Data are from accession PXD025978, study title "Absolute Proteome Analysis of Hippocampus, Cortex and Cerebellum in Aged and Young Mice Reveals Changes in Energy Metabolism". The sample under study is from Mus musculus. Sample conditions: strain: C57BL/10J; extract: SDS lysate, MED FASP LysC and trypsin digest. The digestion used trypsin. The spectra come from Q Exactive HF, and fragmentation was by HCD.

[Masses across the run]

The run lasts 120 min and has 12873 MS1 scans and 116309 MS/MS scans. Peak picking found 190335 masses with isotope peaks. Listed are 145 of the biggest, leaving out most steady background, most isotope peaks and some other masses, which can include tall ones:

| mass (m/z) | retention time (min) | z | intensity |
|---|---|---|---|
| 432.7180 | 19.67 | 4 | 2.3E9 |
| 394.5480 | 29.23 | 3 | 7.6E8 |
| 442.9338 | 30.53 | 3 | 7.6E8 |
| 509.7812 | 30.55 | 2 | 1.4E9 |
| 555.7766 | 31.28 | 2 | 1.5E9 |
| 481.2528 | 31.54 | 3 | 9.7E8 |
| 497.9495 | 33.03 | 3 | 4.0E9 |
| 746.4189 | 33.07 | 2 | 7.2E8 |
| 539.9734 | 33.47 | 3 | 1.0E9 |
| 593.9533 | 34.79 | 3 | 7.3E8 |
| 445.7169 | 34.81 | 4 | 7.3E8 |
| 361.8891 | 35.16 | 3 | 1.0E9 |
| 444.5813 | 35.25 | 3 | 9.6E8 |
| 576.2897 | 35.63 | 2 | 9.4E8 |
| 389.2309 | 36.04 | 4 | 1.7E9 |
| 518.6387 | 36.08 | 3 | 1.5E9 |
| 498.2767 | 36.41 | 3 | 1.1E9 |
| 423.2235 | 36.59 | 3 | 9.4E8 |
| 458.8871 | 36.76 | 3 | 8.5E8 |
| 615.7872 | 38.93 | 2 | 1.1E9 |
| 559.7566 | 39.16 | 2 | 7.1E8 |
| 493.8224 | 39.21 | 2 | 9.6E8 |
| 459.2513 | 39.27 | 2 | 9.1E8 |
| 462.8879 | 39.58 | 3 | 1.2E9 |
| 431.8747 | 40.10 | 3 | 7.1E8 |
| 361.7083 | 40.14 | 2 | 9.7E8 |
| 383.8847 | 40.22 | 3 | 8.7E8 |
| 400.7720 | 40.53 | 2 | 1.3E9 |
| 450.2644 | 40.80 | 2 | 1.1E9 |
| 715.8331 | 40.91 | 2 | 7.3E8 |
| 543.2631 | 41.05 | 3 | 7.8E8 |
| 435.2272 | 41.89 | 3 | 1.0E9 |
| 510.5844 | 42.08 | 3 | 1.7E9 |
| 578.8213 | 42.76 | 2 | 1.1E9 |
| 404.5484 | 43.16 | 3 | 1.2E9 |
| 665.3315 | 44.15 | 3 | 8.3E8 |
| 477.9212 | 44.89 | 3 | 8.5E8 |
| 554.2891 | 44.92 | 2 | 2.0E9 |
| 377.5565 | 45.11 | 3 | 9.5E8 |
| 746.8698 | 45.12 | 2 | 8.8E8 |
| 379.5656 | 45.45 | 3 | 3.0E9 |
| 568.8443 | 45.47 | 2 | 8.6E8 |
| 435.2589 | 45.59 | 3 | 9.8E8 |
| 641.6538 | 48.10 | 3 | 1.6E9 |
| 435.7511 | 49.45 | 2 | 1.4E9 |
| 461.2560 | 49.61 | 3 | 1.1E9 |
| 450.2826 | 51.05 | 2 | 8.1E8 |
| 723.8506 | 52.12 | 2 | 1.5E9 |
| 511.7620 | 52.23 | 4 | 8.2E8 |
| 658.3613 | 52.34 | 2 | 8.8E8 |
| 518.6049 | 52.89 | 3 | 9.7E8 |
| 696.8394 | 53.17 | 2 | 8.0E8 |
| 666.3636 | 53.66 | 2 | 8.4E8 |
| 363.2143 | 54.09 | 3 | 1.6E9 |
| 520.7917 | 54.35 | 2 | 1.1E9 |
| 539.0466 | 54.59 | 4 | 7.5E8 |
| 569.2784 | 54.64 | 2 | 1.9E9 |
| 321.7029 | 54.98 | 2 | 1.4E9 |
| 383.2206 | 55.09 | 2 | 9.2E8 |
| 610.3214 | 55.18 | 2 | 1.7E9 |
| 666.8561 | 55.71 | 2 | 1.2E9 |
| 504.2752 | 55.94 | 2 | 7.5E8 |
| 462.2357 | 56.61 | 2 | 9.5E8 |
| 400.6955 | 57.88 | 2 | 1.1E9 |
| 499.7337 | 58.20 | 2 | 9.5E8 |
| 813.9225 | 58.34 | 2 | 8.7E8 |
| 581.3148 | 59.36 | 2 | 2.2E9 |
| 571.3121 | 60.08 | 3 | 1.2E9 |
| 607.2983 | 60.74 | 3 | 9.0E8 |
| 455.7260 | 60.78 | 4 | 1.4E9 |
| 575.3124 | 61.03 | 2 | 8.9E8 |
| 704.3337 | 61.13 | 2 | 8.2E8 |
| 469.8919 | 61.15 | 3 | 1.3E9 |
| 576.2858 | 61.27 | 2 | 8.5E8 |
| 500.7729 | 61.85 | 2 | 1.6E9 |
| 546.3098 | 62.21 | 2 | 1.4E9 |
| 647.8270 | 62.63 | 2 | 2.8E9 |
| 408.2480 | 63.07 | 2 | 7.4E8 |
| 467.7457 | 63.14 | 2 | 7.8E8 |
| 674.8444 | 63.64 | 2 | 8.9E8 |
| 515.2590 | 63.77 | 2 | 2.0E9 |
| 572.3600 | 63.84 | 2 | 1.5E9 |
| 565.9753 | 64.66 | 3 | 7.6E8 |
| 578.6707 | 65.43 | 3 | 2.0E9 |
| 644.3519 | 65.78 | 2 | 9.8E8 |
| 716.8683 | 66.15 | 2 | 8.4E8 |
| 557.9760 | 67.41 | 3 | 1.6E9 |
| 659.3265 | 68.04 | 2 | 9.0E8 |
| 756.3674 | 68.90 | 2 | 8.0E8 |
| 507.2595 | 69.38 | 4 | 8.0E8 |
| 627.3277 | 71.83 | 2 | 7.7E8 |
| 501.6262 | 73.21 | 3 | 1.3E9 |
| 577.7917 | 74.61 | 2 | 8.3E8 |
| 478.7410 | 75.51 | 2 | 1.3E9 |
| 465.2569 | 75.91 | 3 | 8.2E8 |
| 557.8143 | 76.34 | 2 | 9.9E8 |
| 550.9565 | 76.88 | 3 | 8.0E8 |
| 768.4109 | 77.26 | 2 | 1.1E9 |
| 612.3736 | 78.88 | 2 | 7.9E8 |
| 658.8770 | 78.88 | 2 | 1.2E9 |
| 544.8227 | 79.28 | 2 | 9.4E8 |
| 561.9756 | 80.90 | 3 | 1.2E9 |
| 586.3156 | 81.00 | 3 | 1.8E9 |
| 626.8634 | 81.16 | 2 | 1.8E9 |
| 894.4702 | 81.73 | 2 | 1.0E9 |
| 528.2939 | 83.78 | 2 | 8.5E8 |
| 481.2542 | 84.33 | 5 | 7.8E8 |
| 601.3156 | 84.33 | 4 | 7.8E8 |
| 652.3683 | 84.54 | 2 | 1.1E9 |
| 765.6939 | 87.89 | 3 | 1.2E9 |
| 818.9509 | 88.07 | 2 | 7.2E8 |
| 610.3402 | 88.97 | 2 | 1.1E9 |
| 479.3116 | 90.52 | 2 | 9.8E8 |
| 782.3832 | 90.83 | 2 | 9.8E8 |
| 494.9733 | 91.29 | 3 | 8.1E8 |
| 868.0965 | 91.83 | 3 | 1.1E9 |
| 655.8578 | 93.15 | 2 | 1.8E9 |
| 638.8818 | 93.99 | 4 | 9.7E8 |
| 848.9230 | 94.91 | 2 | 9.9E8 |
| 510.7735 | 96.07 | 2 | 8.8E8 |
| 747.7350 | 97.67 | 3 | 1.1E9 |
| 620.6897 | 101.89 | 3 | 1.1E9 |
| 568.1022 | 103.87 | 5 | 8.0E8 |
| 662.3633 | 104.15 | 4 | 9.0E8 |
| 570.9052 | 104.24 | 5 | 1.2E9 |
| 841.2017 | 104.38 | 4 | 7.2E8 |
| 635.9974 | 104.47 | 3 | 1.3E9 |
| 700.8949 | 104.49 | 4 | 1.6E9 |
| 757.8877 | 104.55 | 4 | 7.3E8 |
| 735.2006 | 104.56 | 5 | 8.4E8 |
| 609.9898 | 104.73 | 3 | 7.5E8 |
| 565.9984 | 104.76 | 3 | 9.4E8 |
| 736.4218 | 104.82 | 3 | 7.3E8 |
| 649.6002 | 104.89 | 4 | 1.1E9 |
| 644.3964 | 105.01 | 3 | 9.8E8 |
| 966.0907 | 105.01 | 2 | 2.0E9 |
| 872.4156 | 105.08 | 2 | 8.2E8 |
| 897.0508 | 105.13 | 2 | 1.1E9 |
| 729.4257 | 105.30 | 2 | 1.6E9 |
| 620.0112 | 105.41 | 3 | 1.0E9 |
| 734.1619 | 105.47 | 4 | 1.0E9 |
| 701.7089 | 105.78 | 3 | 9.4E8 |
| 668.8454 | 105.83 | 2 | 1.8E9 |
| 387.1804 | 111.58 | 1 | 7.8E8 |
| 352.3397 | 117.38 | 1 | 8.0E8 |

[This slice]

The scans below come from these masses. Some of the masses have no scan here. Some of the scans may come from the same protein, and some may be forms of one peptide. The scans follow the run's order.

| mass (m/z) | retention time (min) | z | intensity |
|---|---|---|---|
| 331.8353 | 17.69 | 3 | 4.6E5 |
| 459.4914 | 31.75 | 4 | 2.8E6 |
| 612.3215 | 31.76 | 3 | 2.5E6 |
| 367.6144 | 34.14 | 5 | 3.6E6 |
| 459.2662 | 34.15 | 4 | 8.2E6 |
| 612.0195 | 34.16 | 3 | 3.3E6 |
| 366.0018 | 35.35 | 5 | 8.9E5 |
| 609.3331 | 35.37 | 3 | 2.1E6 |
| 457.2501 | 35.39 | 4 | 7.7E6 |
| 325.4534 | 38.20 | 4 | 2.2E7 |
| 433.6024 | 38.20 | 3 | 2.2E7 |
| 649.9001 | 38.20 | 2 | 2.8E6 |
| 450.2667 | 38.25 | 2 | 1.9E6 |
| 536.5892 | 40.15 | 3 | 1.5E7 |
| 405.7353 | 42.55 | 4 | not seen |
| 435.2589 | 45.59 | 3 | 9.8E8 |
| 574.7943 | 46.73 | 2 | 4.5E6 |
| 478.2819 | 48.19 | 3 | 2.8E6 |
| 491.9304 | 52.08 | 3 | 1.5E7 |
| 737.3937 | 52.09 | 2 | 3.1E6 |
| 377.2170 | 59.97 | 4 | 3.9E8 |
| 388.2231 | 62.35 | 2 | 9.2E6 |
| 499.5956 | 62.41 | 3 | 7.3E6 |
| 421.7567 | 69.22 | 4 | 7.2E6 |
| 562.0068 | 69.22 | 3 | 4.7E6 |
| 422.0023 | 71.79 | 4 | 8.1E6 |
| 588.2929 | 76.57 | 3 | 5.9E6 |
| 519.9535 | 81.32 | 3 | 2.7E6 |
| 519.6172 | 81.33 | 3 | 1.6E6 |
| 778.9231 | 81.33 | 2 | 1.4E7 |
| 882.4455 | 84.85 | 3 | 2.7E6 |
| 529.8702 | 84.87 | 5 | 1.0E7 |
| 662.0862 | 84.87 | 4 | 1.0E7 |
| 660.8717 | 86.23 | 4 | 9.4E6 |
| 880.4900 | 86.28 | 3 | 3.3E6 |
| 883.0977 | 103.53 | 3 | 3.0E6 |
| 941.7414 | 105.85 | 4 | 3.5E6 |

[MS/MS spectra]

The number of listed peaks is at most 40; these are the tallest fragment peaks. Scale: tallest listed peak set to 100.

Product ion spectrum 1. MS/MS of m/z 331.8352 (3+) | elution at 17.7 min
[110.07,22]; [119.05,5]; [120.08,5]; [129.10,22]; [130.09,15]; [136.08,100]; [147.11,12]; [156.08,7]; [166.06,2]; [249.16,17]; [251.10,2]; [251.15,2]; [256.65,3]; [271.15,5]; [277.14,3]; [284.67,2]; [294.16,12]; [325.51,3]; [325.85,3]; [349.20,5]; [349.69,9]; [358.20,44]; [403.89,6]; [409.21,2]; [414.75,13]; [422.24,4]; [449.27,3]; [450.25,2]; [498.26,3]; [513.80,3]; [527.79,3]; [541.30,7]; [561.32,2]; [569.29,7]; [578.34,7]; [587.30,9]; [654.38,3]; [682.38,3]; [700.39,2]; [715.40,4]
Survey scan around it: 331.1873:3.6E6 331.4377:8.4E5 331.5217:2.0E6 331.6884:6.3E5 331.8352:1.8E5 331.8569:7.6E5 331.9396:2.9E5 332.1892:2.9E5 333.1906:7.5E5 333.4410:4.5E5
Candidates, best first:
- DYFHRGAK (prob. 90%)
Annotated peaks: 110.07 [imm H], 120.08 [imm F], 129.10 [y1-18], 130.09 [y1-17], 136.08 [imm Y], 147.11 [y1], 251.10 [a2], 284.67 [y5^2], 349.69 [y6-17^2], 358.20 [y6^2], 498.26 [int FHRG], 715.40 [y6]

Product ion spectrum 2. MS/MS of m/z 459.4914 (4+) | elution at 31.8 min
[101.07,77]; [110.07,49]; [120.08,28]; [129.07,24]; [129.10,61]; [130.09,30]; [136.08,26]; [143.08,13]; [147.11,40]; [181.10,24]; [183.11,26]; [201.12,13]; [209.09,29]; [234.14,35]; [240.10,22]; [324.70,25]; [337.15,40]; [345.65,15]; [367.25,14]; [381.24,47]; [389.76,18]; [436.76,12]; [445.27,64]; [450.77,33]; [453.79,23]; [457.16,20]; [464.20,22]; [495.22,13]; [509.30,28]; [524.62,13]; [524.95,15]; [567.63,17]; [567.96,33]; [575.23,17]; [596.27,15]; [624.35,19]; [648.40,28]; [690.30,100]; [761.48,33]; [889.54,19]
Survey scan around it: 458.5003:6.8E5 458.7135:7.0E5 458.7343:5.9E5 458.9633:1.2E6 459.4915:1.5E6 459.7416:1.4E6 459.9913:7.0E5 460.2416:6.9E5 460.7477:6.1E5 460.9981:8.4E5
Candidates, best first:
- GLHRALLQQQPEDDSK (prob. 99%)
Annotated peaks: 101.07 [imm Q], 110.07 [imm H], 129.10 [y1-18], 130.09 [y1-17], 147.11 [y1], 234.14 [y2], 324.70 [b6^2], 345.65 [y6^2], 381.24 [b7^2], 436.76 [b8-17^2], 445.27 [b8^2], 457.16 [int PEDD], 464.20 [y4], 509.30 [b9^2], 575.23 [y5-18], 648.40 [b6], 690.30 [y6], 761.48 [b7], 889.54 [b8]

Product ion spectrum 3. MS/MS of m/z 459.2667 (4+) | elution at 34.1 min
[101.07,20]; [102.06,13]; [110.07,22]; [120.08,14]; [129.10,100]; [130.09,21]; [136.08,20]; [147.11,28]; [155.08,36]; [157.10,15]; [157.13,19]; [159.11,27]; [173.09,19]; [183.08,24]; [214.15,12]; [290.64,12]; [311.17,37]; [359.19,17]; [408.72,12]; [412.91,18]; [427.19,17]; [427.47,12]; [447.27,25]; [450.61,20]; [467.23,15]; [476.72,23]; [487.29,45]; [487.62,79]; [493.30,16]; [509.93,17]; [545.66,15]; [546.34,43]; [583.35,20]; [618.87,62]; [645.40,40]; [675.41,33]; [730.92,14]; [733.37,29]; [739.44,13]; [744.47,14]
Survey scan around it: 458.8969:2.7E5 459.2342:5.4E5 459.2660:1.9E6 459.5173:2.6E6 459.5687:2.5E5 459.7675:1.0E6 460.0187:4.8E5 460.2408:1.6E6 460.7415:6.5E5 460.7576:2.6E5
Candidates, best first:
- EAGVQIAGRHAVVVGRSK (prob. 99%)
Annotated peaks: 101.07 [imm Q], 102.06 [a1], 110.07 [imm H], 129.10 [y1-18], 130.09 [y1-17], 147.11 [y1], 157.10 [int GV], 173.09 [a2], 183.08 [b2-18], 412.91 [y12^3], 447.27 [y4], 450.61 [y13^3], 467.23 [b5-18], 493.30 [y14^3], 546.34 [y5], 583.35 [y11^2], 618.87 [y12^2], 645.40 [y6], 675.41 [y13^2], 730.92 [y14-17^2], 739.44 [y14^2], 744.47 [y7]

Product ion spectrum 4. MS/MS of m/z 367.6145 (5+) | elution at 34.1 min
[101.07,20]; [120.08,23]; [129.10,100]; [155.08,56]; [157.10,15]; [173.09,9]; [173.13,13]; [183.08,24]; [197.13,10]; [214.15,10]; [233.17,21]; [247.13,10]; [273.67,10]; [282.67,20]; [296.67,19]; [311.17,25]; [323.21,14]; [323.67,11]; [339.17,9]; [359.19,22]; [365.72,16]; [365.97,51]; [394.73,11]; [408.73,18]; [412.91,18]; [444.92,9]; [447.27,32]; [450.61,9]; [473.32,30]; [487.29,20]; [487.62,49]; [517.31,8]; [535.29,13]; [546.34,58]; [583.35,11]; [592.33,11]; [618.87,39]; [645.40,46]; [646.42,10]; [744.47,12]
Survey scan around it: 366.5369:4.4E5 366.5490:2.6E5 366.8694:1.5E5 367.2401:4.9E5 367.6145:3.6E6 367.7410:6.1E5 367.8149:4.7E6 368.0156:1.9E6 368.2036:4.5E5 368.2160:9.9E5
Same neutral mass as scan 3, at another charge and at about the same time. Recurring here: that scan's y4, y5, y6, y7, y11^2, y12^2, y12^3 and y13^3.
Candidates, best first:
- EAGVQIAGRHAVVVGRSK (prob. 90%)
Annotated peaks: 101.07 [imm Q], 129.10 [y1-18], 173.09 [a2], 183.08 [b2-18], 273.67 [y5^2], 323.21 [y6^2], 339.17 [b4-18], 412.91 [y12^3], 447.27 [y4], 450.61 [y13^3], 546.34 [y5], 583.35 [y11^2], 618.87 [y12^2], 645.40 [y6], 744.47 [y7]

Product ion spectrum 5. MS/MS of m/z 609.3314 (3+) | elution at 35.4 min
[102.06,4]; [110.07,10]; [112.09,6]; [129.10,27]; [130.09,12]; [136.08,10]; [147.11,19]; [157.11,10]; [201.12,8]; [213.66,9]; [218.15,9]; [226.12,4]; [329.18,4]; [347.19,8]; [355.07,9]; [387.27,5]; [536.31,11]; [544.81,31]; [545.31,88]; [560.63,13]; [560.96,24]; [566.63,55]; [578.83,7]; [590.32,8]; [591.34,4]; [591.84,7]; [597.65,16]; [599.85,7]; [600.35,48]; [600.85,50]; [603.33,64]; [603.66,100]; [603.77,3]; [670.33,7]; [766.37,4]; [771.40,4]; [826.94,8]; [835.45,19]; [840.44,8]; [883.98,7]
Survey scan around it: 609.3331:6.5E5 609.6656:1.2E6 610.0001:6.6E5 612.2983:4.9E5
Candidates, best first:
- RPPGFDRVRNAEIGNK (prob. 60%)
Annotated peaks: 102.06 [imm E], 112.09 [imm R-17], 129.10 [y1-18], 130.09 [y1-17], 147.11 [y1], 578.83 [y10^2], 603.33 [parent-18^3], 603.66 [parent-17^3], 670.33 [b6], 826.94 [y15-17^2], 835.45 [y15^2], 840.44 [b15^2]

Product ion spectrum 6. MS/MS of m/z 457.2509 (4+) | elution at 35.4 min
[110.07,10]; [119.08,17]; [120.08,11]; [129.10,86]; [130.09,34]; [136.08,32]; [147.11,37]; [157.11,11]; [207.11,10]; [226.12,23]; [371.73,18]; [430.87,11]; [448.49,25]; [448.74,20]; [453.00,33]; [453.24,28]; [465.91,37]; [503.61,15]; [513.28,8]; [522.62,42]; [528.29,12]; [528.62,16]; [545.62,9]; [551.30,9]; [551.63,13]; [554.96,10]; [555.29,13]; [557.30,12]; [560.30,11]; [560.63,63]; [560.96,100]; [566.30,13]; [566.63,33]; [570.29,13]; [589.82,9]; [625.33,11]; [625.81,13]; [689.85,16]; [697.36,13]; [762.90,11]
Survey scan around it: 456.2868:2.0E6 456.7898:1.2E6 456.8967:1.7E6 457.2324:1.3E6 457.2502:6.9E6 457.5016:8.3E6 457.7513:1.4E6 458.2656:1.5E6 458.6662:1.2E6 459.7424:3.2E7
Candidates, best first:
- RPPGFDRVRNAEIGNK (prob. 90%)
Annotated peaks: 120.08 [imm F], 129.10 [y1-18], 130.09 [y1-17], 147.11 [y1], 453.00 [parent-17^4], 453.24 [parent-17^4+i], 465.91 [b12^3], 503.61 [b13^3], 522.62 [b14^3], 557.30 [y15^3], 560.30 [y5], 560.63 [b15^3], 560.96 [b15^3+i], 589.82 [b10-17^2], 625.33 [b11-17^2], 689.85 [b12-17^2]

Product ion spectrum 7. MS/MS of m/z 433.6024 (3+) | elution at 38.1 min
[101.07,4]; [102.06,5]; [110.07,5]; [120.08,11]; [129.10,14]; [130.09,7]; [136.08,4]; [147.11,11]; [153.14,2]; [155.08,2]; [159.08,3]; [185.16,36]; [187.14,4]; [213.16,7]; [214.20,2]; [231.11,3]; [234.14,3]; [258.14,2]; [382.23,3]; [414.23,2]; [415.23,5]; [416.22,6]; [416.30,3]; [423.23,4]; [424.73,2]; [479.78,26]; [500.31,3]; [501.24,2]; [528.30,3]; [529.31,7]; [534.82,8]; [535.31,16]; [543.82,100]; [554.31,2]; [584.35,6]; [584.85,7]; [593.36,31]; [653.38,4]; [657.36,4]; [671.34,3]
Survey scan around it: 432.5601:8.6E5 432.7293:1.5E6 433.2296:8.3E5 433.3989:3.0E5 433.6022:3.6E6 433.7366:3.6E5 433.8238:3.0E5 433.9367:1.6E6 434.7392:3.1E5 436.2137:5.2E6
Candidates, best first:
- LVSAQIRDRLK (prob. 99%)
Annotated peaks: 101.07 [imm Q], 129.10 [y1-18], 130.09 [y1-17], 147.11 [y1], 159.08 [int SA], 185.16 [a2], 213.16 [b2], 258.14 [int VSA], 416.30 [y3], 500.31 [y8^2], 534.82 [y9-18^2], 535.31 [y9-17^2], 543.82 [y9^2], 584.35 [y10-18^2], 584.85 [y10-17^2], 593.36 [y10^2]

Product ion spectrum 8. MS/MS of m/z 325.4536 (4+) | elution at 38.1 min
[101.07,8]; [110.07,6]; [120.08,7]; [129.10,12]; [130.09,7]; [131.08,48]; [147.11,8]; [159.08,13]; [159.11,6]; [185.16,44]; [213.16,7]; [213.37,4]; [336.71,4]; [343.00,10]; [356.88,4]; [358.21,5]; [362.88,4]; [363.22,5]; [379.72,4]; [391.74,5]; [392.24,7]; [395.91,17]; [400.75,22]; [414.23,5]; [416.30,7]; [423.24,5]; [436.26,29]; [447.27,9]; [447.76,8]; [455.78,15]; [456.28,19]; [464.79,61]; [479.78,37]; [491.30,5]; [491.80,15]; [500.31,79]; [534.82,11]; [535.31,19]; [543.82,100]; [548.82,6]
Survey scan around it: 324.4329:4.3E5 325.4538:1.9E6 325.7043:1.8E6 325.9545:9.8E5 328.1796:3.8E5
Same neutral mass as scan 7, at another charge and at about the same time. Recurring here: scan 7's b2, y1, y3, y8^2 and y9^2.
Candidates, best first:
- LVSAQIRDRLK (prob. 99%)
Annotated peaks: 101.07 [imm Q], 129.10 [y1-18], 130.09 [y1-17], 131.08 [int SA-28], 147.11 [y1], 159.08 [int SA], 185.16 [a2], 213.16 [b2], 362.88 [y9^3], 363.22 [y9^3+i], 395.91 [y10^3], 416.30 [y3], 455.78 [y7-18^2], 456.28 [y7-17^2], 464.79 [y7^2], 491.30 [y8-18^2], 491.80 [y8-17^2], 500.31 [y8^2], 534.82 [y9-18^2], 535.31 [y9-17^2], 543.82 [y9^2]

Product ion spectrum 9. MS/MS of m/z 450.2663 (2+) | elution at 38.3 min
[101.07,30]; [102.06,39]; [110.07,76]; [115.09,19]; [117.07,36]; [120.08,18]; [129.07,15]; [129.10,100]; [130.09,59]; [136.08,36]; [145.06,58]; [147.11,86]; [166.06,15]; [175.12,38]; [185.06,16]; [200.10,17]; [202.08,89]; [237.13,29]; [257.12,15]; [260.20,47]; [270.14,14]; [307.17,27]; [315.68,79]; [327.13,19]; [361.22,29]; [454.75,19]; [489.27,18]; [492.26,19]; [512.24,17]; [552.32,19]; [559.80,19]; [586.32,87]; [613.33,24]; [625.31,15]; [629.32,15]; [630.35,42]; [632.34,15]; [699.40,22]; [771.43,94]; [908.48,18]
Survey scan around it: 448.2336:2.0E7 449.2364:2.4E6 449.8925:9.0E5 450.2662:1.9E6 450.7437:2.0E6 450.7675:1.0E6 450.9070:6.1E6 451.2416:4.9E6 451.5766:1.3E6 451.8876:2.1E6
Candidates, best first:
- VLTPNDLK (prob. 80%)
Annotated peaks: 129.10 [y1-18], 130.09 [y1-17], 147.11 [y1], 260.20 [y2], 327.13 [int PND], 489.27 [y4], 586.32 [y5]

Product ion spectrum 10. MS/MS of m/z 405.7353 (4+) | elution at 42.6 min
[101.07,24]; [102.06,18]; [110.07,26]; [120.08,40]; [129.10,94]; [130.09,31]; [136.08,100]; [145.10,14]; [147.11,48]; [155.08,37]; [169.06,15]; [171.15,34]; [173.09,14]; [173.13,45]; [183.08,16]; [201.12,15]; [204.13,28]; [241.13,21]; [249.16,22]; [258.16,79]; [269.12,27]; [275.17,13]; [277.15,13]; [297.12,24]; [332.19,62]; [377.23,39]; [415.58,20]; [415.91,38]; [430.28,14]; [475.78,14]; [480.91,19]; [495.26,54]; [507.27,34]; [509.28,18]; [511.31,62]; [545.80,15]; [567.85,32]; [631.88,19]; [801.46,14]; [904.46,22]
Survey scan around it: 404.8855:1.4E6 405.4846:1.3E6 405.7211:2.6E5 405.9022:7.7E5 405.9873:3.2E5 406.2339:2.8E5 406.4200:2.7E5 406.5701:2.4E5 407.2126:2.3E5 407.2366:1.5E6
Candidates, best first:
- EAGVQIAGRHAVVVGR as its M+1 isotope (prob. 90%)
Annotated peaks: 101.07 [imm Q], 102.06 [a1], 110.07 [imm H], 173.09 [a2], 183.08 [b2-18], 430.28 [y4], 475.78 [y9^2], 511.31 [y10^2], 567.85 [y11^2], 631.88 [y12^2]

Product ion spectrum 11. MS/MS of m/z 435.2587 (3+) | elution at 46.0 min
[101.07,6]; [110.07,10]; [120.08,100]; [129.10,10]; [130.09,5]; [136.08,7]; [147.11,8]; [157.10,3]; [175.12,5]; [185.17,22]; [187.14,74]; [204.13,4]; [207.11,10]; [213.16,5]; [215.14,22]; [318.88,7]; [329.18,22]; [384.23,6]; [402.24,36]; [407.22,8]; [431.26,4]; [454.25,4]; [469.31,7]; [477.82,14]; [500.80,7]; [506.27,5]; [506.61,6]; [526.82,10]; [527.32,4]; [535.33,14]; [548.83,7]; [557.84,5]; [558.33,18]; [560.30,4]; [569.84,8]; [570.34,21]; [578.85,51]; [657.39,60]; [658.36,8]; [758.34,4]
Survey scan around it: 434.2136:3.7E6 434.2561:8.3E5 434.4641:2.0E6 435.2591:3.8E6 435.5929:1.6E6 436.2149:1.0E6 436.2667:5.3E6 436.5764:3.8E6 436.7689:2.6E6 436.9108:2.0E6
Candidates, best first:
- FSDIQIRRLR (prob. 90%)
Annotated peaks: 101.07 [imm Q], 120.08 [imm F], 175.12 [y1], 207.11 [a2], 318.88 [y7^3], 469.31 [y7-17^2], 477.82 [y7^2], 526.82 [y8-17^2], 535.33 [y8^2], 569.84 [y9-18^2], 570.34 [y9-17^2], 578.85 [y9^2]

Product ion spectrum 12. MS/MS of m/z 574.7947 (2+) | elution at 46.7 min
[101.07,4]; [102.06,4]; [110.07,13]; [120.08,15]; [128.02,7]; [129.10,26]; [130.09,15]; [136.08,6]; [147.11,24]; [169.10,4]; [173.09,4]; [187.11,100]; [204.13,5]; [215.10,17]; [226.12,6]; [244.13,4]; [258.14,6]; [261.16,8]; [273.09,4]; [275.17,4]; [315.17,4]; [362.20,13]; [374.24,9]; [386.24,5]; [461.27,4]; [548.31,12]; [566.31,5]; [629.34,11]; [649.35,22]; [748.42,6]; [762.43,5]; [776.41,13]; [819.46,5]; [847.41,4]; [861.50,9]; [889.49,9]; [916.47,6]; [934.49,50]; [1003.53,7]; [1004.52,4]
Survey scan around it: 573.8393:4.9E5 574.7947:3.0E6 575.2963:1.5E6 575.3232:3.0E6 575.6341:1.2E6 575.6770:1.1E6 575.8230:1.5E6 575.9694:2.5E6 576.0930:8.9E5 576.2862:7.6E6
Candidates, best first:
- DVDGLTSVSAGK (prob. 99%)
Annotated peaks: 129.10 [y1-18], 130.09 [y1-17], 147.11 [y1], 187.11 [a2], 204.13 [y2], 215.10 [b2], 258.14 [y3-17], 275.17 [y3], 315.17 [int VSAG], 362.20 [y4], 461.27 [y5], 548.31 [y6], 649.35 [y7], 762.43 [y8], 819.46 [y9], 916.47 [y10-18], 934.49 [y10]

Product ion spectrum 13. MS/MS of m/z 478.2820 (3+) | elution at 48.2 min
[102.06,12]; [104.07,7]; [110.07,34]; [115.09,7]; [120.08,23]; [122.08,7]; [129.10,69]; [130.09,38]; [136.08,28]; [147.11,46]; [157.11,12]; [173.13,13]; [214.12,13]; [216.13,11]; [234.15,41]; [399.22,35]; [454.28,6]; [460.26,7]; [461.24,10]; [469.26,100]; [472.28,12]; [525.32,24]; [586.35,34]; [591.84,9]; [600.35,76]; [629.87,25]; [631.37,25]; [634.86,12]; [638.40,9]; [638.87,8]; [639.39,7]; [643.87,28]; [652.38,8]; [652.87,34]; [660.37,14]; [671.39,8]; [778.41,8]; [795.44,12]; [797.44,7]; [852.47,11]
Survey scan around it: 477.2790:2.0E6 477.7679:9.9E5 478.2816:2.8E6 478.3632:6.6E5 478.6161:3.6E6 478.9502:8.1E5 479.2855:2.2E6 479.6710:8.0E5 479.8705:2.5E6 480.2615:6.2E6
Candidates, best first:
- RPLSALYRLESK (prob. 99%)
Annotated peaks: 102.06 [imm E], 129.10 [y1-18], 130.09 [y1-17], 136.08 [imm Y], 147.11 [y1], 216.13 [y2-18], 234.15 [y2], 454.28 [b4], 472.28 [parent-18^3], 525.32 [b5], 591.84 [b10-17^2], 600.35 [b10^2], 629.87 [y11-18^2], 634.86 [b11-18^2], 638.40 [b6], 638.87 [y11^2], 643.87 [b11^2], 778.41 [y6-17], 795.44 [y6]

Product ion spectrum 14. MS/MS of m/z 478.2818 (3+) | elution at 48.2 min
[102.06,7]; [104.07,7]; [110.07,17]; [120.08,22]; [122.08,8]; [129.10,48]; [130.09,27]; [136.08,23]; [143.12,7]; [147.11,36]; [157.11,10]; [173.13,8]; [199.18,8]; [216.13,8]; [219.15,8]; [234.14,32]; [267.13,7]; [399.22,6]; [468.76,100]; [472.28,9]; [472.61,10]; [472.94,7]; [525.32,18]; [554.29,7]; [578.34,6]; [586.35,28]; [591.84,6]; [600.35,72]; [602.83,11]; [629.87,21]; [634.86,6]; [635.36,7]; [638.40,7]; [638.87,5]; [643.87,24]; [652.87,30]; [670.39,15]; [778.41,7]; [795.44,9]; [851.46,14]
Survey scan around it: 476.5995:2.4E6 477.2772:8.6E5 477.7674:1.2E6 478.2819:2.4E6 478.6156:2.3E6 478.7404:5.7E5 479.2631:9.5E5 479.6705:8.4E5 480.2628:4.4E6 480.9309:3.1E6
Same precursor as scan 13 and at about the same time. The peaks in common include that scan's b5, b6, b10^2, b11^2, y1, y2, y6 and y11^2.
Candidates, best first:
- RPLSALYRLESK (prob. 90%)
Annotated peaks: 102.06 [imm E], 129.10 [y1-18], 130.09 [y1-17], 136.08 [imm Y], 147.11 [y1], 216.13 [y2-18], 234.14 [y2], 472.28 [parent-18^3], 472.61 [parent-17^3], 525.32 [b5], 591.84 [b10-17^2], 600.35 [b10^2], 629.87 [y11-18^2], 634.86 [b11-18^2], 635.36 [b11-17^2], 638.40 [b6], 638.87 [y11^2], 643.87 [b11^2], 778.41 [y6-17], 795.44 [y6]

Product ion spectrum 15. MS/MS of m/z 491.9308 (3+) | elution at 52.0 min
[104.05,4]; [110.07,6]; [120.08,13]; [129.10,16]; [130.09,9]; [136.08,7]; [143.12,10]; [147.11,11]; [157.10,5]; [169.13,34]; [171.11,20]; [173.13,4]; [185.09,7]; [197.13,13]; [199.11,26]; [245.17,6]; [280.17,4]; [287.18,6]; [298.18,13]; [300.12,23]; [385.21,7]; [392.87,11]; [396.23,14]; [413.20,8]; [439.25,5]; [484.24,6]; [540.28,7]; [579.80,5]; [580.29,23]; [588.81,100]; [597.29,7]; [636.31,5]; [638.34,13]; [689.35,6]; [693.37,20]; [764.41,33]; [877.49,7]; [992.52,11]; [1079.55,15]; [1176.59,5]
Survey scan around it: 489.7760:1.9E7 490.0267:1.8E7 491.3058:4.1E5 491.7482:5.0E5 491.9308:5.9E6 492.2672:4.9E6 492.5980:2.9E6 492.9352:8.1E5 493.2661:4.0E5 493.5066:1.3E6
Candidates, best first:
- TPVPSDIAISRSCK (prob. 99%)
Annotated peaks: 129.10 [y1-18], 130.09 [y1-17], 147.11 [y1], 157.10 [int PS-28], 169.13 [int PV-28], 171.11 [a2], 185.09 [int PS], 197.13 [int PV], 199.11 [b2], 280.17 [b3-18], 298.18 [b3], 300.12 [int PSD], 392.87 [y11^3], 413.20 [int PSDI], 439.25 [y8^2], 484.24 [int PSDIA], 540.28 [y10^2], 579.80 [y11-18^2], 580.29 [y5], 588.81 [y11^2], 597.29 [b6], 638.34 [y12^2], 693.37 [y6], 764.41 [y7], 877.49 [y8], 992.52 [y9], 1079.55 [y10], 1176.59 [y11]

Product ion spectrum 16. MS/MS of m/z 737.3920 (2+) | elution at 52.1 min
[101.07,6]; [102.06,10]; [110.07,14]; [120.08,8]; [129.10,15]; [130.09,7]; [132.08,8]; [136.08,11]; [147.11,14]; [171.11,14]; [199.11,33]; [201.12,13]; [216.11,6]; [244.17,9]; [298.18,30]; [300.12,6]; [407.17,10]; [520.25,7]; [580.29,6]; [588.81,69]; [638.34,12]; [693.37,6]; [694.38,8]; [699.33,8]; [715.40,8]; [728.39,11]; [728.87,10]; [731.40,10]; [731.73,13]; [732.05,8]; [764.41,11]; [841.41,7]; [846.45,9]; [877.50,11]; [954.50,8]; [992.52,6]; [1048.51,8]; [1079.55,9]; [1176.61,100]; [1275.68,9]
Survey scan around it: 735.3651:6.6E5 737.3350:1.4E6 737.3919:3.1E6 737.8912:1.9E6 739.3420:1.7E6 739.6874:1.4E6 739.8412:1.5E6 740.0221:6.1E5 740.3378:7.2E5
Same neutral mass as scan 15, at another charge and at about the same time. The peaks in common include scan 15's y6, y7, y8, y9, y10, y11, y11^2 and y12^2.
Candidates, best first:
- TPVPSDIAISRSCK (prob. 99%)
Annotated peaks: 129.10 [y1-18], 130.09 [y1-17], 147.11 [y1], 171.11 [a2], 199.11 [b2], 201.12 [int IS], 298.18 [b3], 300.12 [int PSD], 580.29 [y5], 588.81 [y11^2], 638.34 [y12^2], 693.37 [y6], 728.39 [parent-18^2], 728.87 [parent-17^2], 764.41 [y7], 877.50 [y8], 992.52 [y9], 1079.55 [y10], 1176.61 [y11], 1275.68 [y12]

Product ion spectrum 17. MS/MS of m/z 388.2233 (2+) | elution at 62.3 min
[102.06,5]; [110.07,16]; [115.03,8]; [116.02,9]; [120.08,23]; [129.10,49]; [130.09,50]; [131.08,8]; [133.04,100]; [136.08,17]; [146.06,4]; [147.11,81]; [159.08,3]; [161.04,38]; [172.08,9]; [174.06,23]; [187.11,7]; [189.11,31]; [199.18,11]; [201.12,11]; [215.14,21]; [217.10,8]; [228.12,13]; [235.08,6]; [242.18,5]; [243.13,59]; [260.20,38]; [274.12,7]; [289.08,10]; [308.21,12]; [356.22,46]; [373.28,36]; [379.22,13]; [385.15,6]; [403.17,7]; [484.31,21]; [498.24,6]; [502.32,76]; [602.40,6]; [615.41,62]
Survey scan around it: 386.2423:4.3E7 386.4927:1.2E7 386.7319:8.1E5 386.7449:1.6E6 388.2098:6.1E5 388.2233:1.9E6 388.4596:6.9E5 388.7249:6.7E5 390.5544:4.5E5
Candidates, best first:
- GCLELIK (prob. 99%)
Annotated peaks: 102.06 [imm E], 129.10 [y1-18], 130.09 [y1-17], 133.04 [a2], 147.11 [y1], 161.04 [b2], 189.11 [int CL-28], 215.14 [int LE-28], 217.10 [int CL], 242.18 [y2-18], 243.13 [int LE], 260.20 [y2], 274.12 [b3], 308.21 [y5^2], 356.22 [int LEL], 373.28 [y3], 379.22 [parent-18^2], 385.15 [b4-18], 403.17 [b4], 484.31 [y4-18], 498.24 [b5-18], 502.32 [y4], 615.41 [y5]

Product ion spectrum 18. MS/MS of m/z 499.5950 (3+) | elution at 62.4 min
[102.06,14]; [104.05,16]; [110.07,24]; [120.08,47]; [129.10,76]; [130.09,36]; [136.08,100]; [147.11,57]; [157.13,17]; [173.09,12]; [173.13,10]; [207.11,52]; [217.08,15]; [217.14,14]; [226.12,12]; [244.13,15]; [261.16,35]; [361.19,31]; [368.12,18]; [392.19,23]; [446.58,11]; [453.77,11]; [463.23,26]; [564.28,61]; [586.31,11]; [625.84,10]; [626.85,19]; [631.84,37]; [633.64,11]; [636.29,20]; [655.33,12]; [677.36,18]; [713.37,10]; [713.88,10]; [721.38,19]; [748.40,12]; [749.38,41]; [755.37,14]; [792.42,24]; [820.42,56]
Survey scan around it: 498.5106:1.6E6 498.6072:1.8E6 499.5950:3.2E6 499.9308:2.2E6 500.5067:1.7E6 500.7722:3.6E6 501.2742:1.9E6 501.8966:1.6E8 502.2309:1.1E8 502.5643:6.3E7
Candidates, best first:
- AYGRMGLALTAMNK (prob. 99%)
Annotated peaks: 104.05 [imm M], 129.10 [y1-18], 130.09 [y1-17], 136.08 [imm Y], 147.11 [y1], 173.09 [int TA], 207.11 [a2], 244.13 [y2-17], 261.16 [y2], 392.19 [y3], 463.23 [y4], 564.28 [y5], 631.84 [y12^2], 636.29 [b6], 677.36 [y6], 713.37 [y13^2], 713.88 [y13^2+i], 721.38 [a7], 748.40 [y7], 749.38 [b7], 792.42 [a8], 820.42 [b8]

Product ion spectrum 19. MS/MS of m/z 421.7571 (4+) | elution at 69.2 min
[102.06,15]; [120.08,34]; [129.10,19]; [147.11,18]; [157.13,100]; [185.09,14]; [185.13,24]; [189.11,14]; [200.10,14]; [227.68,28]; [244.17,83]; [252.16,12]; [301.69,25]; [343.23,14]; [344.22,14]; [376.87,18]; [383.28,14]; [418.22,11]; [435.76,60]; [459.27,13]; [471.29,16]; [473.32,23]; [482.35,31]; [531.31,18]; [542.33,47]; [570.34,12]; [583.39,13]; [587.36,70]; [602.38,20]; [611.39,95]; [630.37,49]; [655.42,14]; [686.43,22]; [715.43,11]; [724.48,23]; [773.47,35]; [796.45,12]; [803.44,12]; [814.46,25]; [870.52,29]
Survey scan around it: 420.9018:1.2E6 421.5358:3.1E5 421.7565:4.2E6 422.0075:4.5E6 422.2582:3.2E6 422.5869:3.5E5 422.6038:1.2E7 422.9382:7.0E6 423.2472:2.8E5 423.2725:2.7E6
Candidates, best first:
- ALFNRLVPSVNGIRK (prob. 99%)
Annotated peaks: 120.08 [imm F], 129.10 [y1-18], 147.11 [y1], 157.13 [a2], 185.13 [b2], 418.22 [int FNR], 435.76 [y8^2], 473.32 [y4], 531.31 [int LFNR], 570.34 [y5-17], 587.36 [y5], 686.43 [y6], 715.43 [b6], 773.47 [y7], 870.52 [y8]
Likely co-fragmented peptide: LRLVEIAQVPK (3+), giving 244.17 [y2], 343.23 [y3], 383.28 [b3], 471.29 [y4], 482.35 [b4], 542.33 [y5], 611.39 [b5], 655.42 [y6], 724.48 [b6]

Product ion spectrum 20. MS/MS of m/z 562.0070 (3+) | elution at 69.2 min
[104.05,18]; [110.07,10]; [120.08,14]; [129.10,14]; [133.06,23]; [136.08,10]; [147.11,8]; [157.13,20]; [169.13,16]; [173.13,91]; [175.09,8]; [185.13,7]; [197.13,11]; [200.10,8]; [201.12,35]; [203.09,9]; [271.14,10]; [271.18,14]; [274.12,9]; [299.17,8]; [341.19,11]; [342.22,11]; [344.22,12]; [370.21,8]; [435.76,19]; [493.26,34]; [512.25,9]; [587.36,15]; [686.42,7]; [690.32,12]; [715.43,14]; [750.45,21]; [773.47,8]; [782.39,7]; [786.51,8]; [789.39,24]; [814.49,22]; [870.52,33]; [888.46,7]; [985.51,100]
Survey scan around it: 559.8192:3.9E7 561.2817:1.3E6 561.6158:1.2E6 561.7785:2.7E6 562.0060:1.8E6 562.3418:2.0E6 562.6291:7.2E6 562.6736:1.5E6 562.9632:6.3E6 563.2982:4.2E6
Same neutral mass as scan 19, at another charge and at about the same time. Shared peaks include scan 19's b2, b6, y1, y5, y6, y7, y8 and y8^2.
Candidates, best first:
- ALFNRLVPSVNGIRK (prob. 99%)
Annotated peaks: 120.08 [imm F], 129.10 [y1-18], 147.11 [y1], 157.13 [a2], 185.13 [b2], 271.14 [int VNG], 435.76 [y8^2], 587.36 [y5], 686.42 [y6], 715.43 [b6], 750.45 [y13^2], 773.47 [y7], 786.51 [a7], 814.49 [b7], 870.52 [y8]
Likely co-fragmented peptide: SIMAAAGVPVVEGYHGK (3+), giving 201.12 [b2], 341.19 [y3], 690.32 [y6], 789.39 [y7], 888.46 [y8], 985.51 [y9]

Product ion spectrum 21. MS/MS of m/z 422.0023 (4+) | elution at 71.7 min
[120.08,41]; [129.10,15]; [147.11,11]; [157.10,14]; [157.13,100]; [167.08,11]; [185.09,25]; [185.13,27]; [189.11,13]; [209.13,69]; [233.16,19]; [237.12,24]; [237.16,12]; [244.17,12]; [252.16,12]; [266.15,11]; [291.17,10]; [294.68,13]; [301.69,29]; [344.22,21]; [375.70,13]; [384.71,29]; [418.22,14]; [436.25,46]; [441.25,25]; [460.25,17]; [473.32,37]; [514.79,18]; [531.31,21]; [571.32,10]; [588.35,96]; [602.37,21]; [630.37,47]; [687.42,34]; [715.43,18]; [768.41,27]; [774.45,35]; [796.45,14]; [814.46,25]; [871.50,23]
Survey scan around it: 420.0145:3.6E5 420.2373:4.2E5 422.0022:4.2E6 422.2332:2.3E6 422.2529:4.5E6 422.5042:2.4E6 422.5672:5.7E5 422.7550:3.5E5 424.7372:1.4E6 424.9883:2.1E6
Relative to scan 19, the neutral mass is about 0.98 Da heavier. Recurring here: that scan's b2, b6, y1 and y4. Shifted by that mass, divided by the ion's charge: that scan's y5 to 588.35, y6 to 687.42, y7 to 774.45, y8 to 871.50, y8^2 to 436.25.
Candidates, best first:
- ALFNRLVPSVN[Deamidated]GIRK (prob. 99%)
Annotated peaks: 120.08 [imm F], 129.10 [y1-18], 147.11 [y1], 157.10 [int PS-28], 157.13 [a2], 167.08 [int PS-18], 185.09 [int PS], 185.13 [b2], 237.16 [y4^2], 291.17 [y8^3], 294.68 [y5^2], 418.22 [int FNR], 436.25 [y8^2], 473.32 [y4], 531.31 [int LFNR], 571.32 [y5-17], 588.35 [y5], 687.42 [y6], 715.43 [b6], 774.45 [y7], 871.50 [y8]

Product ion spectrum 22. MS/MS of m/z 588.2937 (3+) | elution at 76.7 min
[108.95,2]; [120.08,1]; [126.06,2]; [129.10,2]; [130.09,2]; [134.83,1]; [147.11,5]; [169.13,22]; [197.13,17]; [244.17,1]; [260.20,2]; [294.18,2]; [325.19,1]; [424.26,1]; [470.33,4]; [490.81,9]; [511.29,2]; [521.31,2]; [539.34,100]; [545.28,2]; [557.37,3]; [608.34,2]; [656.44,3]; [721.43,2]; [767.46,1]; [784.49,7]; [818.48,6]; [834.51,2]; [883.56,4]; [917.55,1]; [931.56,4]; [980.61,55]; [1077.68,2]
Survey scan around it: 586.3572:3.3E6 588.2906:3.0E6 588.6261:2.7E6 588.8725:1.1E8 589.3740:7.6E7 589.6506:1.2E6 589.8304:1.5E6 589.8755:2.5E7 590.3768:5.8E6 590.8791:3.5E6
Candidates, best first:
- LARGDLNDCFIPCTPK (prob. 60%)
Annotated peaks: 120.08 [imm F], 129.10 [y1-18], 130.09 [y1-17], 147.11 [y1], 244.17 [y2], 545.28 [y5], 608.34 [b6-18]
Likely co-fragmented peptide: VPPVQVSPLIK (2+), giving 197.13 [b2], 260.20 [y2], 294.18 [b3], 470.33 [y4], 521.31 [b5], 557.37 [y5], 656.44 [y6], 784.49 [y7], 883.56 [y8], 917.55 [b9], 980.61 [y9]

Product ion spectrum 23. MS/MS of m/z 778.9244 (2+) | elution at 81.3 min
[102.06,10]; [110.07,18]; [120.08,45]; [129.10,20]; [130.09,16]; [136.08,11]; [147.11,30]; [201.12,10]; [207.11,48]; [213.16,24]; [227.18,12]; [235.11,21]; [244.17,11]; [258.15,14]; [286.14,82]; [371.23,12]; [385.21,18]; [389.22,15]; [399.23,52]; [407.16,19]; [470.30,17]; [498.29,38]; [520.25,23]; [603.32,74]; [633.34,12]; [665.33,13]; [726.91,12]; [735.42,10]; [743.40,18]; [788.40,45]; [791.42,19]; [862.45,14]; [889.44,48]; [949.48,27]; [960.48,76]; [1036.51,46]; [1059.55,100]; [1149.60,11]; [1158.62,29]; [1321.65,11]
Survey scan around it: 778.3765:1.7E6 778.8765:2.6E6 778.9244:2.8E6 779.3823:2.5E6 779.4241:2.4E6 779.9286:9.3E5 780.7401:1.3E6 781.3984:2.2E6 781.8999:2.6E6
Candidates, best first:
- GDILVVATGQPEMVK (prob. 99%)
Annotated peaks: 102.06 [imm E], 129.10 [y1-18], 130.09 [y1-17], 147.11 [y1], 227.18 [int IL], 258.15 [a3], 286.14 [b3], 399.23 [b4], 470.30 [a5], 498.29 [b5], 603.32 [y5], 788.40 [y7], 889.44 [y8], 960.48 [y9], 1059.55 [y10], 1158.62 [y11]

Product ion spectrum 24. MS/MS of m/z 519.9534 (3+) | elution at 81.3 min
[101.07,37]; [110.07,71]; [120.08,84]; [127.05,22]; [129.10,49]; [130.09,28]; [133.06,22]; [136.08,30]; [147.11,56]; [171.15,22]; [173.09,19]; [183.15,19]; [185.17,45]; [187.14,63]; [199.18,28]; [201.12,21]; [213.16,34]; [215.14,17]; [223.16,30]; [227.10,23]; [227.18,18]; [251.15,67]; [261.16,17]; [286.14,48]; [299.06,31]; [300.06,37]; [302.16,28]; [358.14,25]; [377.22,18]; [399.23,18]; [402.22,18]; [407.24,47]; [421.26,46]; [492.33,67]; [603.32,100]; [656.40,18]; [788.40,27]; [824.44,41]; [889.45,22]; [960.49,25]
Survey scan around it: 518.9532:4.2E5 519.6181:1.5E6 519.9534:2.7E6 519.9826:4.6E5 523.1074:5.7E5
Candidates, best first:
- GDILVVATGQPEMVK as its M+1 isotope (prob. 99%)
Annotated peaks: 101.07 [imm Q], 129.10 [y1-18], 130.09 [y1-17], 147.11 [y1], 286.14 [b3], 302.16 [y5^2], 377.22 [y3], 399.23 [b4], 603.32 [y5], 788.40 [y7], 889.45 [y8], 960.49 [y9]

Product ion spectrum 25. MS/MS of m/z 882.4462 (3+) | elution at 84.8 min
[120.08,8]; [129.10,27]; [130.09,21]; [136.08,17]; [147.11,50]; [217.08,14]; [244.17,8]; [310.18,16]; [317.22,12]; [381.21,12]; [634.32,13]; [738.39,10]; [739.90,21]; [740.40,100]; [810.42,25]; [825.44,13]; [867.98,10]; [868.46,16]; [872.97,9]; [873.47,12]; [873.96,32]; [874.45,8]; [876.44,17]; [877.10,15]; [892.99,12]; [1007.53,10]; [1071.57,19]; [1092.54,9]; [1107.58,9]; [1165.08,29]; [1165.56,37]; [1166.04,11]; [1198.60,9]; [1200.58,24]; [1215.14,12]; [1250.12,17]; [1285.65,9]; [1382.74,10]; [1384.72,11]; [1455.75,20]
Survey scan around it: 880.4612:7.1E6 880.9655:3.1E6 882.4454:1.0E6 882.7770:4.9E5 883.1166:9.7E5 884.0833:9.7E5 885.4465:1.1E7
Candidates, best first:
- TDTDAELDLVSRLSREHGAFDAVK (prob. 90%)
Annotated peaks: 120.08 [imm F], 129.10 [y1-18], 130.09 [y1-17], 147.11 [y1], 217.08 [b2], 317.22 [y3], 810.42 [y22^3], 876.44 [parent-18^3], 892.99 [y16^2], 1071.57 [y19^2], 1198.60 [y11-18], 1200.58 [b22^2], 1215.14 [y22^2], 1250.12 [b23^2]

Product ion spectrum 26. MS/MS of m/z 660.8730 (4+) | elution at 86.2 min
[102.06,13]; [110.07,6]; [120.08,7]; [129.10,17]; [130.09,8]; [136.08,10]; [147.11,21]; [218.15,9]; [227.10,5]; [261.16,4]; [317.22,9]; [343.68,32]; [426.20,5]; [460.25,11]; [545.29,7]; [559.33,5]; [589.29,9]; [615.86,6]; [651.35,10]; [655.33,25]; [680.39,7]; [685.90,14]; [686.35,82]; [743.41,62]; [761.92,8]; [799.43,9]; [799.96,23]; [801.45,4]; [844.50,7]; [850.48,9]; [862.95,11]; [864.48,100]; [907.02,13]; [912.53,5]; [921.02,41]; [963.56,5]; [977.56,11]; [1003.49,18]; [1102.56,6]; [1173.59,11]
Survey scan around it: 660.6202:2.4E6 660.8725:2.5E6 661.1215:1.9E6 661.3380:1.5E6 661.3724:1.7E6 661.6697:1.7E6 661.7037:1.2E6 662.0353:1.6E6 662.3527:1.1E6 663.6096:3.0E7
Candidates, best first:
- IRIIAQRIYGADDIELLPEAQNK as its M+1 isotope (prob. 90%)
Annotated peaks: 102.06 [imm E], 129.10 [y1-18], 130.09 [y1-17], 136.08 [imm Y], 147.11 [y1], 227.10 [int PE], 261.16 [y2], 343.68 [y6^2], 426.20 [int PEAQ], 460.25 [y4], 589.29 [y5], 685.90 [b12^2], 686.35 [y6], 743.41 [b13^2], 799.43 [y7], 799.96 [b14^2], 864.48 [b15^2], 921.02 [b16^2], 977.56 [b17^2]

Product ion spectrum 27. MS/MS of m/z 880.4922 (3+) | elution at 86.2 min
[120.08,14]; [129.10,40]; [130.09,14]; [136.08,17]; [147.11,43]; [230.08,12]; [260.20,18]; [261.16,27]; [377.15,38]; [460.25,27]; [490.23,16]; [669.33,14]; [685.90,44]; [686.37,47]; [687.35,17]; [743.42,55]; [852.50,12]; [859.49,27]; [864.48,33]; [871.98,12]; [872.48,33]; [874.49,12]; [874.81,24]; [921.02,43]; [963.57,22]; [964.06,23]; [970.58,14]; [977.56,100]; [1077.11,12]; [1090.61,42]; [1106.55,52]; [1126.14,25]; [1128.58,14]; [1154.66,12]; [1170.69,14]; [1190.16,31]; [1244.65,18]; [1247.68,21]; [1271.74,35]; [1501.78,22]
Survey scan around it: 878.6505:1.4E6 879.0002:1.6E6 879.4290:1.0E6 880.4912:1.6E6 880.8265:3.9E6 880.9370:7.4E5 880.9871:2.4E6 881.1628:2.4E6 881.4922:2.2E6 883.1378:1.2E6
Candidates, best first:
- IRIIAQRIYGADDIELLPEAQNK (prob. 90%)
Annotated peaks: 129.10 [y1-18], 130.09 [y1-17], 136.08 [imm Y], 147.11 [y1], 261.16 [y2], 460.25 [y4], 669.33 [y6-17], 685.90 [b12^2], 743.42 [b13^2], 864.48 [b15^2], 874.49 [parent-18^3], 874.81 [parent-17^3], 921.02 [b16^2], 977.56 [b17^2], 1090.61 [b19^2], 1126.14 [b20^2], 1154.66 [y10], 1190.16 [b21^2]

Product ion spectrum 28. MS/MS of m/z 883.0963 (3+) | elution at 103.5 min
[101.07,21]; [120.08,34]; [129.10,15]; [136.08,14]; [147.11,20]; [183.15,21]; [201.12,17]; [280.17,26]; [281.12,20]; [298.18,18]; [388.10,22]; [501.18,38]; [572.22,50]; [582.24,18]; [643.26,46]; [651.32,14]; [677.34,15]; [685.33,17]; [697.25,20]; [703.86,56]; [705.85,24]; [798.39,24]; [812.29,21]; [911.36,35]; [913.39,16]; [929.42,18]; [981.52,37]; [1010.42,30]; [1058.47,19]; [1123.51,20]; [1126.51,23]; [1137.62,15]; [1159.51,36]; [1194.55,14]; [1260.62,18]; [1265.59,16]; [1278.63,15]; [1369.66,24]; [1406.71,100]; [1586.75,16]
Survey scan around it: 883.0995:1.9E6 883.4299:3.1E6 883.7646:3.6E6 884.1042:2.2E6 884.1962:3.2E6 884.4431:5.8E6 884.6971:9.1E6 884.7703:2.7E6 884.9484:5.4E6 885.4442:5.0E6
Candidates, best first:
- ISPEDTHLAVSQPLTEMFTNSVCK (prob. 90%)
Annotated peaks: 101.07 [imm Q], 120.08 [imm F], 129.10 [y1-18], 147.11 [y1], 201.12 [b2], 280.17 [b3-18], 298.18 [b3], 651.32 [y6], 685.33 [y12^2], 798.39 [y7], 929.42 [y8], 1058.47 [y9], 1159.51 [y10], 1260.62 [b12-18], 1278.63 [b12], 1369.66 [y12]

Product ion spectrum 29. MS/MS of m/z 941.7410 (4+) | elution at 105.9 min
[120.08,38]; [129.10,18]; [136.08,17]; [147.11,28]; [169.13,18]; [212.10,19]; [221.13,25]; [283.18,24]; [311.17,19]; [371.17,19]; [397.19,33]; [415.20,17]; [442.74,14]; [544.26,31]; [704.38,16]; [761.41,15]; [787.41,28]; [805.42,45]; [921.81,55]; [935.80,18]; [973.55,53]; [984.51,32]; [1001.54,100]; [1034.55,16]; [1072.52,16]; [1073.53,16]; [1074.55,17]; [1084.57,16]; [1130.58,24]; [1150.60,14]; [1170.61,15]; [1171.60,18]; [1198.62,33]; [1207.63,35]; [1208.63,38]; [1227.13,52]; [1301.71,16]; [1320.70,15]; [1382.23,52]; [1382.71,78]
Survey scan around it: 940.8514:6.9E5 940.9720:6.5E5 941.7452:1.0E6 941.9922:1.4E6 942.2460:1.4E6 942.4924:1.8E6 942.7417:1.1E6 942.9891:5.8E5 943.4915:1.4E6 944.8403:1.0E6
Candidates, best first:
- ERASFITPVPGGVGPMTVAMLMQSTVESAQRFLQK (prob. 90%)
Annotated peaks: 120.08 [imm F], 129.10 [y1-18], 147.11 [y1], 212.10 [int PGG], 311.17 [int VPGG], 442.74 [b8-18^2], 704.38 [b6], 761.41 [y13^2], 787.41 [b7-18], 805.42 [b7], 921.81 [y26^3], 973.55 [a9], 984.51 [y17^2], 1001.54 [b9], 1084.57 [y19^2], 1198.62 [y21^2], 1227.13 [y22^2], 1320.70 [b26-18^2], 1382.23 [y26^2]

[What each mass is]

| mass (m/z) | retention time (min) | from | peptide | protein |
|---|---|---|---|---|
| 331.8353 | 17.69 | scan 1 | DYFHRGAK | Gatm |
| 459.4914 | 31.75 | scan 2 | GLHRALLQQQPEDDSK | Srp68 |
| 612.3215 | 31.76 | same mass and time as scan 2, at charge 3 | GLHRALLQQQPEDDSK | Srp68 |
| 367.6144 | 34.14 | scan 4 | EAGVQIAGRHAVVVGRSK | Mthfd1 |
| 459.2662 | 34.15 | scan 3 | EAGVQIAGRHAVVVGRSK | Mthfd1 |
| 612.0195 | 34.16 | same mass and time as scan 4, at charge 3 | EAGVQIAGRHAVVVGRSK | Mthfd1 |
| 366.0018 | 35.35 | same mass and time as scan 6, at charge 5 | RPPGFDRVRNAEIGNK | Stt3a |
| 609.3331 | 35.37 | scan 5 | RPPGFDRVRNAEIGNK (uncertain) | Stt3a, if the peptide is right |
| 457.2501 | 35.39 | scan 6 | RPPGFDRVRNAEIGNK | Stt3a |
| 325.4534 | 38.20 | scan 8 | LVSAQIRDRLK | Mthfd1 |
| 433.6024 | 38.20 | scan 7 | LVSAQIRDRLK | Mthfd1 |
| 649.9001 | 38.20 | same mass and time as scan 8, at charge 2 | LVSAQIRDRLK | Mthfd1 |
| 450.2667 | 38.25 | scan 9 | VLTPNDLK (uncertain) | - |
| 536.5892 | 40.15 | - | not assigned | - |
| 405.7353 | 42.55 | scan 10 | EAGVQIAGRHAVVVGR as its M+1 isotope | Mthfd1 |
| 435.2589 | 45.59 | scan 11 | FSDIQIRRLR | Mthfd1 |
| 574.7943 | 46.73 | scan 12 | DVDGLTSVSAGK | Mthfd1 |
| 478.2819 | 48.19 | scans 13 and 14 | RPLSALYRLESK | Ralyl |
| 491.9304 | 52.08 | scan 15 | TPVPSDIAISRSCK | Mthfd1 |
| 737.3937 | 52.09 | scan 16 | TPVPSDIAISRSCK | Mthfd1 |
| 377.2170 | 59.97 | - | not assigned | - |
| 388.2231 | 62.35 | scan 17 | GCLELIK | Mthfd1 |
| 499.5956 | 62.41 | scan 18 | AYGRMGLALTAMNK | Sgtb |
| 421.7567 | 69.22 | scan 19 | ALFNRLVPSVNGIRK | Mthfd1 |
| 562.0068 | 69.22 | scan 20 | ALFNRLVPSVNGIRK | Mthfd1 |
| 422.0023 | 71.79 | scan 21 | ALFNRLVPSVN[Deamidated]GIRK | Mthfd1 |
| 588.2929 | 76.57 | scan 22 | LARGDLNDCFIPCTPK (uncertain) | Mthfd1, if the peptide is right |
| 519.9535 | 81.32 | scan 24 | GDILVVATGQPEMVK as its M+1 isotope | Mthfd1 |
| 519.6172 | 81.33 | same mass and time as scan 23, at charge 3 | GDILVVATGQPEMVK | Mthfd1 |
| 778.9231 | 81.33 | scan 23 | GDILVVATGQPEMVK | Mthfd1 |
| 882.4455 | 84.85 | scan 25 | TDTDAELDLVSRLSREHGAFDAVK | Mthfd1 |
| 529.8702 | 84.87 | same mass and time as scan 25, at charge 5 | TDTDAELDLVSRLSREHGAFDAVK | Mthfd1 |
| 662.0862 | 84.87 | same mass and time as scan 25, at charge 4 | TDTDAELDLVSRLSREHGAFDAVK | Mthfd1 |
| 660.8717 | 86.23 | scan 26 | IRIIAQRIYGADDIELLPEAQNK as its M+1 isotope | Mthfd1 |
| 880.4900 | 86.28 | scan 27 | IRIIAQRIYGADDIELLPEAQNK | Mthfd1 |
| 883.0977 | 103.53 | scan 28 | ISPEDTHLAVSQPLTEMFTNSVCK | Sgtb |
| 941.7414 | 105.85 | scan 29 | ERASFITPVPGGVGPMTVAMLMQSTVESAQRFLQK | Mthfd1 |

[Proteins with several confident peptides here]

- Scans 3, 4, 7, 8, 10, 11, 12, 15, 16, 17, 19, 20, 21, 23, 24, 25, 26, 27 and 29: 12 peptides of C-1-tetrahydrofolate synthase, cytoplasmic (Mthfd1, Q922D8). These scans cover residues 11-21, 123-134, 151-175, 209-223, 263-297, 314-327, 474-498, 761-784 and 826-848 of its 935 residues. Scan 22 may belong here too.
- Scans 18 and 28: 2 peptides of Small glutamine-rich tetratricopeptide repeat-containing protein beta (Sgtb, Q8VD33). These scans cover residues 45-68 and 155-168 of its 304 residues.